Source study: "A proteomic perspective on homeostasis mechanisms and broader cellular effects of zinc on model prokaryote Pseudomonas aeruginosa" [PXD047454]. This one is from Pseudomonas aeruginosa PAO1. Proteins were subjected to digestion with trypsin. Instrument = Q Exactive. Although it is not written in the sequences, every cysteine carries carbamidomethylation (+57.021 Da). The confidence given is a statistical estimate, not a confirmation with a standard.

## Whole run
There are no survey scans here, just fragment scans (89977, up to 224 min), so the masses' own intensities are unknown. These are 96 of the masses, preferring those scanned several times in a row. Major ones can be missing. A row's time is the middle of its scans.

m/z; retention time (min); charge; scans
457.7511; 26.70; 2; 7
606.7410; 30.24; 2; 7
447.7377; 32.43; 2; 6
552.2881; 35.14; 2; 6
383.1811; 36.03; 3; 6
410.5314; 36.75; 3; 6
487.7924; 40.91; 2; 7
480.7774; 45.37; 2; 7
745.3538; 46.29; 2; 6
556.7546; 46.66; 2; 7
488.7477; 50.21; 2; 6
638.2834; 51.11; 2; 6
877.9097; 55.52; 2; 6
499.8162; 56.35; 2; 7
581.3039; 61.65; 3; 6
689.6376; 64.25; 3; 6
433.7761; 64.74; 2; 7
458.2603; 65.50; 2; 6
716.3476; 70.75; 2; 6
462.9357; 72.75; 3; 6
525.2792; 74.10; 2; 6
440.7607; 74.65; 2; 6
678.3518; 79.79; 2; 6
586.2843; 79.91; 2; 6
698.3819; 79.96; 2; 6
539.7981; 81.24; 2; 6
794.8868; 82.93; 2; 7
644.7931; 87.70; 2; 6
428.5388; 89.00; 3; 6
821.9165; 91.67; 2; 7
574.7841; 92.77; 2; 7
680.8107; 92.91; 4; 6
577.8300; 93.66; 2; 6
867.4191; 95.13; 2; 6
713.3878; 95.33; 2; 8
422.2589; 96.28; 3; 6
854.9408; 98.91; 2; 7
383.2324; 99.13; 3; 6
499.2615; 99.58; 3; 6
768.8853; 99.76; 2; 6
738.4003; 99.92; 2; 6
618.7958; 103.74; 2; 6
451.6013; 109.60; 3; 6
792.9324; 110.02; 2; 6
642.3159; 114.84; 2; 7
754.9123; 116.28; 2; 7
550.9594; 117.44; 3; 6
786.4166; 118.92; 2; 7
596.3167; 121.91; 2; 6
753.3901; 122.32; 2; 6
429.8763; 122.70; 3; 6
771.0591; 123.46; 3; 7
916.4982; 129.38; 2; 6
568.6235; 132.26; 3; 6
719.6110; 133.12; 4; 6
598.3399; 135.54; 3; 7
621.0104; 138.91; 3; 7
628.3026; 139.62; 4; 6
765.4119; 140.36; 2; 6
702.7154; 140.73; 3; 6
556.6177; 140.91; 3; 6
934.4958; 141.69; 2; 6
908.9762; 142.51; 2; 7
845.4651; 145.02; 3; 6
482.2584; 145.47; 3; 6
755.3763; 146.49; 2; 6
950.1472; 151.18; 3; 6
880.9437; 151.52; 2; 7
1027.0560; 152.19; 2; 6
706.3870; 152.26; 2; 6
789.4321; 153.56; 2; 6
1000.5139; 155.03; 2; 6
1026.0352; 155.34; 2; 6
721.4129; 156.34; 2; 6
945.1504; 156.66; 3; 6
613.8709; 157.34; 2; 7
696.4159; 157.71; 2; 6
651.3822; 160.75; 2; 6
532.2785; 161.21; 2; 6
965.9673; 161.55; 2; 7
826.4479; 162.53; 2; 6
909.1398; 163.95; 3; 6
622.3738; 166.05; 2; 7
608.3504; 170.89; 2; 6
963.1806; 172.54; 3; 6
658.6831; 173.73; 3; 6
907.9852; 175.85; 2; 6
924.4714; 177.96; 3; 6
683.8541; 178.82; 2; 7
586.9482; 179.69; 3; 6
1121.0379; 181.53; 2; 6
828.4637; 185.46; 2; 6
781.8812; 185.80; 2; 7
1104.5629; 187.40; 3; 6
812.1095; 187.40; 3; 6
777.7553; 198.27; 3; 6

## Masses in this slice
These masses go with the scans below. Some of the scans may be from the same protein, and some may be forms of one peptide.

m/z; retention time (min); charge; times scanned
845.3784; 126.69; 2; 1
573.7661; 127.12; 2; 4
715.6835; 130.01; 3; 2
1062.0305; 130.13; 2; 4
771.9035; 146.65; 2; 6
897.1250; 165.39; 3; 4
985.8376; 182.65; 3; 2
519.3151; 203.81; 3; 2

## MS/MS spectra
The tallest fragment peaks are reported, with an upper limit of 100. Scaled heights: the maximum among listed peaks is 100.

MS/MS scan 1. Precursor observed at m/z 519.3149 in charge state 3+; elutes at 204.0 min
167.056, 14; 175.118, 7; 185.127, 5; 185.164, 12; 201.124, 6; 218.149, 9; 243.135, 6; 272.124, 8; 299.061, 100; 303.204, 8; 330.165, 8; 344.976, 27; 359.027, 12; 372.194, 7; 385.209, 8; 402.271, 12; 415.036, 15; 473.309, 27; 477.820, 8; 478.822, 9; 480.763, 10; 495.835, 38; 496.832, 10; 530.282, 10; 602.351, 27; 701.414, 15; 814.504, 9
Fragment ions: 218.15 is y2; 402.27 is y4; 473.31 is y5; 602.35 is y6; 701.41 is y7; 814.50 is y8; 243.14 is b2; 330.17 is b3; 530.28 is b5; 201.12 is y2-NH3; 272.12 is int. EAA; 385.21 is int. EAAL
Match: LESSLVLLVEAALAK (prob. 99%)

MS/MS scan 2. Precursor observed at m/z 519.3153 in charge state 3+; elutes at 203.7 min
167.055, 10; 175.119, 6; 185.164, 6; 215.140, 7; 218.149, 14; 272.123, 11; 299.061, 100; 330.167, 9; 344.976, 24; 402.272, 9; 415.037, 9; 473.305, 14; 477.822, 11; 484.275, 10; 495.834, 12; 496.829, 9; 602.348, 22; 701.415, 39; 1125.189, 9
The same precursor as scan 1 and at about the same time. Shared peaks include scan 1's b3, y2, y4, y5, y6 and y7.
Fragment ions: 218.15 is y2; 402.27 is y4; 473.31 is y5; 602.35 is y6; 701.42 is y7; 330.17 is b3; 215.14 is a2; 272.12 is int. EAA
Match: LESSLVLLVEAALAK (prob. 90%)

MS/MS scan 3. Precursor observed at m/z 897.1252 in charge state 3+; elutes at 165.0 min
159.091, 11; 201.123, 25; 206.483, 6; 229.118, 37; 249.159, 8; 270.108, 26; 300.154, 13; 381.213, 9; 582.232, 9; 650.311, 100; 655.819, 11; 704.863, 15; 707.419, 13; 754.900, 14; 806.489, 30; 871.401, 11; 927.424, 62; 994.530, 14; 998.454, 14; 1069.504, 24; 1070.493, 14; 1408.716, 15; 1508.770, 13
Fragment ions: 381.21 is y3; 650.31 is y6; 927.42 is y9; 998.45 is y10; 994.53 is y20++; 229.12 is b2; 300.15 is b3; 1408.72 is b13; 704.86 is b13++; 201.12 is a2; 270.11 is int. PGD; 159.09 is immonium W
Match: VEATWDPRPTVGVVLAAGGYPGDYAK (prob. 90%)

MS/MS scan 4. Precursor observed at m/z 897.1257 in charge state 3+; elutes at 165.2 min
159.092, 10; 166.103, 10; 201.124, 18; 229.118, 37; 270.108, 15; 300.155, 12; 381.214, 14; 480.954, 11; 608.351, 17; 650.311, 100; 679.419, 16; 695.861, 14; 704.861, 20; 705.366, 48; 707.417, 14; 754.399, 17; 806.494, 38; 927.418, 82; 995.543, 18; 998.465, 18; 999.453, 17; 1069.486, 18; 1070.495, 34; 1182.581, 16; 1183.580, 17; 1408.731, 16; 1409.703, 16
Same precursor as scan 3 and at about the same time. Shared peaks include that scan's b2, b3, b13, b13++, y3, y6, y9 and y10.
Fragment ions: 381.21 is y3; 650.31 is y6; 927.42 is y9; 998.47 is y10; 1069.49 is y11; 1182.58 is y12; 229.12 is b2; 300.16 is b3; 1408.73 is b13; 704.86 is b13++; 754.40 is b14++; 695.86 is b13-H2O++; 201.12 is a2; 270.11 is int. PGD; 608.35 is int. PRPTVG; 159.09 is immonium W; 1183.58 is y12 13C
Match: VEATWDPRPTVGVVLAAGGYPGDYAK (prob. 90%)

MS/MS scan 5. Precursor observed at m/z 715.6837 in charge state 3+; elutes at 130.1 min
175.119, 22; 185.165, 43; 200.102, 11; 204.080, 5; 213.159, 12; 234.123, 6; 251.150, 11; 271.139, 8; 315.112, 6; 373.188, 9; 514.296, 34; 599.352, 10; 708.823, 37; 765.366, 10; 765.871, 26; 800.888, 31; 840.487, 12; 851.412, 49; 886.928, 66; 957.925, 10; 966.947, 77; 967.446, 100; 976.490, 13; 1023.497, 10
Fragment ions: 175.12 is y1; 708.82 is y13++; 765.37 is y14++; 800.89 is y15++; 851.41 is y16++; 886.93 is y17++; 966.95 is y18++; 1023.50 is y19++; 213.16 is b2; 373.19 is b3; 957.93 is y18-H2O++; 185.17 is a2; 200.10 is int. AQ; 271.14 is int. AAQ; 967.45 is y18++ 13C
Match: VLCATAIGESVSAAQQQAYR plus a sodium ion in place of a proton (+21.982 Da), site not determined (prob. 40%)

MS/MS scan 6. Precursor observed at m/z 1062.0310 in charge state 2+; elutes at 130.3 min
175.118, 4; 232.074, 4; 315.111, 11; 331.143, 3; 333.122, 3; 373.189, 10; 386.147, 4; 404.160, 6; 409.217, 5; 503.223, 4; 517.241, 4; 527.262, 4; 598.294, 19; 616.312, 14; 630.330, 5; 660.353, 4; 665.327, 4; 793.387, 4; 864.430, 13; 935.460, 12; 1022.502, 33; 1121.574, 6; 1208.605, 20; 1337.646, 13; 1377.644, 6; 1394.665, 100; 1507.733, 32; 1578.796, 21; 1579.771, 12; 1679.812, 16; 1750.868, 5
Fragment ions: 175.12 is y1; 409.22 is y3; 665.33 is y5; 793.39 is y6; 864.43 is y7; 935.46 is y8; 1022.50 is y9; 1121.57 is y10; 1208.61 is y11; 1337.65 is y12; 1394.67 is y13; 1507.73 is y14; 1578.80 is y15; 1679.81 is y16; 1750.87 is y17; 373.19 is b3; 616.31 is b6; 1377.64 is y13-NH3; 527.26 is b5-H2O; 598.29 is b6-H2O; 232.07 is int. CA; 315.11 is int. CAT-H2O; 333.12 is int. CAT; 404.16 is int. CATA
Match: VLCATAIGESVSAAQQQAYR (prob. 99%)

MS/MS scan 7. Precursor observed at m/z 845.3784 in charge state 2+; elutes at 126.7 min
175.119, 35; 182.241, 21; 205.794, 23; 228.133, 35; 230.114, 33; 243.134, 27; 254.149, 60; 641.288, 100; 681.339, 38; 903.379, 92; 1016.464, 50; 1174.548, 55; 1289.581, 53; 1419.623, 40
Fragment ions: 175.12 is y1; 641.29 is y5; 903.38 is y7; 1016.46 is y8; 1174.55 is y10; 1289.58 is y11; 254.15 is b3-H2O; 243.13 is int. LE
Match: GTLEDGTLFDSSYER (prob. 90%)

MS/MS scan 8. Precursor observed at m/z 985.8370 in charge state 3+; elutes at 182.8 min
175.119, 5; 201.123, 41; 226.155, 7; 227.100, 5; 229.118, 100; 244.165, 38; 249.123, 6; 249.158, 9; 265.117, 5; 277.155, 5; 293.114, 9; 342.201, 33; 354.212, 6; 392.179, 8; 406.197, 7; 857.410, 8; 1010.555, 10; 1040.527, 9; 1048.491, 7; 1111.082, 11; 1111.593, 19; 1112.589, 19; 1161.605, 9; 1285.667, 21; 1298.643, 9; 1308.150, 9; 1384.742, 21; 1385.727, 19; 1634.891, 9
Fragment ions: 244.17 is y2; 1010.56 is y9; 1285.67 is y12; 1384.74 is y13; 1634.89 is y15; 1111.08 is y20++; 1161.61 is y21++; 229.12 is b2; 342.20 is b3; 226.16 is y2-H2O; 354.21 is y3-H2O; 1298.64 is y23-H2O++; 201.12 is a2; 249.16 is int. IY-CO; 265.12 is int. YE-CO; 277.16 is int. IY; 293.11 is int. YE; 406.20 is int. EIY; 1111.59 is y20++ 13C
Match: VEIYETPFDNLHIVTSSPELADLQPK (prob. 90%)

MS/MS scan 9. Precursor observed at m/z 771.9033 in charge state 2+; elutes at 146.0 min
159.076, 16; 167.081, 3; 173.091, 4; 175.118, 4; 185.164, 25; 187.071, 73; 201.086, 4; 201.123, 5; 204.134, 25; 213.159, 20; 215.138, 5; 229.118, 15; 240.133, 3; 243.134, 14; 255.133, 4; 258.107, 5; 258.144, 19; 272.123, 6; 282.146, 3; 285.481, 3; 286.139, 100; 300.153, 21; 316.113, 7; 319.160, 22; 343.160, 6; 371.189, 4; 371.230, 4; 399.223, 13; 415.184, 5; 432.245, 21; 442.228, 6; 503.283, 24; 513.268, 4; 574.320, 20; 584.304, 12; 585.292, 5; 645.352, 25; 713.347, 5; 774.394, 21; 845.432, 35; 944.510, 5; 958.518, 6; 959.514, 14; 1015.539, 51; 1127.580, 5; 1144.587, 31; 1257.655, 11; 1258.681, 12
Fragment ions: 204.13 is y2; 319.16 is y3; 432.25 is y4; 503.28 is y5; 574.32 is y6; 645.35 is y7; 774.39 is y8; 845.43 is y9; 958.52 is y10; 1015.54 is y11; 1144.59 is y12; 1257.66 is y13; 187.07 is b2; 286.14 is b3; 399.22 is b4; 585.29 is b6; 159.08 is a2; 258.14 is a3; 371.23 is a4; 173.09 is int. AE-CO; 185.16 is int. VI-CO; 201.09 is int. AE; 201.12 is int. EV-CO; 213.16 is int. VI; 215.14 is int. IE-CO; 229.12 is int. EV; 243.13 is int. IE; 272.12 is int. AEA; 282.15 is int. IEG-H2O; 300.15 is int. IEG; 343.16 is int. AEAA; 371.19 is int. EGLA
Match: GEVIEGLAEAAALDGK (prob. 99%)

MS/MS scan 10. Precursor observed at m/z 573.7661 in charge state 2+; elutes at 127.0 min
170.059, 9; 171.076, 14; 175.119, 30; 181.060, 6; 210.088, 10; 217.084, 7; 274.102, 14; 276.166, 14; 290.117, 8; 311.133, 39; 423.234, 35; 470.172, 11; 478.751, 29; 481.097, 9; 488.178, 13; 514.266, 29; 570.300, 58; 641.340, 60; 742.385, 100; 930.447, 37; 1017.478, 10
Fragment ions: 175.12 is y1; 276.17 is y2; 423.23 is y3; 570.30 is y4; 641.34 is y5; 742.39 is y6; 930.45 is y8; 1017.48 is y9; 217.08 is b2; 274.10 is b3; 488.18 is b5-H2O; 290.12 is int. GMT
Match: ESGMTAFFTR (prob. 99%)

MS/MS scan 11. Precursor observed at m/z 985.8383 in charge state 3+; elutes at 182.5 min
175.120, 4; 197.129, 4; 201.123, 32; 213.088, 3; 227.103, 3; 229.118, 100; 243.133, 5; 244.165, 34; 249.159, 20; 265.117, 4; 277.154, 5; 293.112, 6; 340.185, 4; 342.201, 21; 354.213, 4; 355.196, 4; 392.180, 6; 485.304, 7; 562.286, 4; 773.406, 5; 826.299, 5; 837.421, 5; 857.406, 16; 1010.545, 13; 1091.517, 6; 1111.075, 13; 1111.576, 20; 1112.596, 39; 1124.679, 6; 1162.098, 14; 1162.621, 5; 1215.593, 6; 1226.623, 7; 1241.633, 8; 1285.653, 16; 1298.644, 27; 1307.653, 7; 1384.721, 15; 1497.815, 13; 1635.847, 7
Same precursor as scan 8 and at about the same time. The peaks in common include that scan's b2, b3, y2, y9, y12, y13 and y20++.
Fragment ions: 244.17 is y2; 485.30 is y4; 1010.55 is y9; 1285.65 is y12; 1384.72 is y13; 1497.82 is y14; 1111.08 is y20++; 1307.65 is y23++; 229.12 is b2; 342.20 is b3; 354.21 is y3-H2O; 355.20 is y3-NH3; 1298.64 is y23-H2O++; 201.12 is a2; 227.10 is int. PE; 243.13 is int. EI; 249.16 is int. IY-CO; 265.12 is int. YE-CO; 277.15 is int. IY; 293.11 is int. YE; 340.19 is int. PEL; 1111.58 is y20++ 13C
Match: VEIYETPFDNLHIVTSSPELADLQPK (prob. 90%)

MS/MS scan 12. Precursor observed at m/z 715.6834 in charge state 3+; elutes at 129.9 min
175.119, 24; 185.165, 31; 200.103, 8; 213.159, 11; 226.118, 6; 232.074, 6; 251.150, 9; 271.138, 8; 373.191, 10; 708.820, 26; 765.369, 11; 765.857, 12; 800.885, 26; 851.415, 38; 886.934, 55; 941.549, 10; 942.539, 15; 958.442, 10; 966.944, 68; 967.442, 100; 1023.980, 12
Fragment ions: 175.12 is y1; 708.82 is y13++; 765.37 is y14++; 800.89 is y15++; 851.42 is y16++; 886.93 is y17++; 966.94 is y18++; 213.16 is b2; 373.19 is b3; 958.44 is y18-NH3++; 185.17 is a2; 200.10 is int. AQ; 232.07 is int. CA; 271.14 is int. AAQ; 967.44 is y18++ 13C
Match: VLCATAIGESVSAAQQQAYR and a sodium ion in place of a proton (+21.982 Da), position not fixed by the fragments (prob. 40%)

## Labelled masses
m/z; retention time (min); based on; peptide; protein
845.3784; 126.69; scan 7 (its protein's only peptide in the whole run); GTLEDGTLFDSSYER; Peptidyl-prolyl cis-trans isomerase (Q9HXS4) (rests on one peptide)
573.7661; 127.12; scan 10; ESGMTAFFTR; sstT
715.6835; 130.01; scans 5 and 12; VLCATAIGESVSAAQQQAYR with a sodium ion in place of a proton (+21.982 Da); the site is not settled (only a guess); purD, if the peptide is right
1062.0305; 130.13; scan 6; VLCATAIGESVSAAQQQAYR; purD
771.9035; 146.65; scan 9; GEVIEGLAEAAALDGK; purD
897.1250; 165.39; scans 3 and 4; VEATWDPRPTVGVVLAAGGYPGDYAK; purD
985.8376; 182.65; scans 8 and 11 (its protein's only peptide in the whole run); VEIYETPFDNLHIVTSSPELADLQPK; AAA domain-containing protein (Q9HUE1) (rests on one peptide)
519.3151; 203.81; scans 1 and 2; LESSLVLLVEAALAK; purD

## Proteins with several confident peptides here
- Scans 1, 2, 3, 4, 6 and 9: 4 peptides of Phosphoribosylamine--glycine ligase (purD, Q9HUV8). These scans cover residues 302-316, 321-362 and 382-401 of its 429 residues. Scans 5 and 12 may belong here too.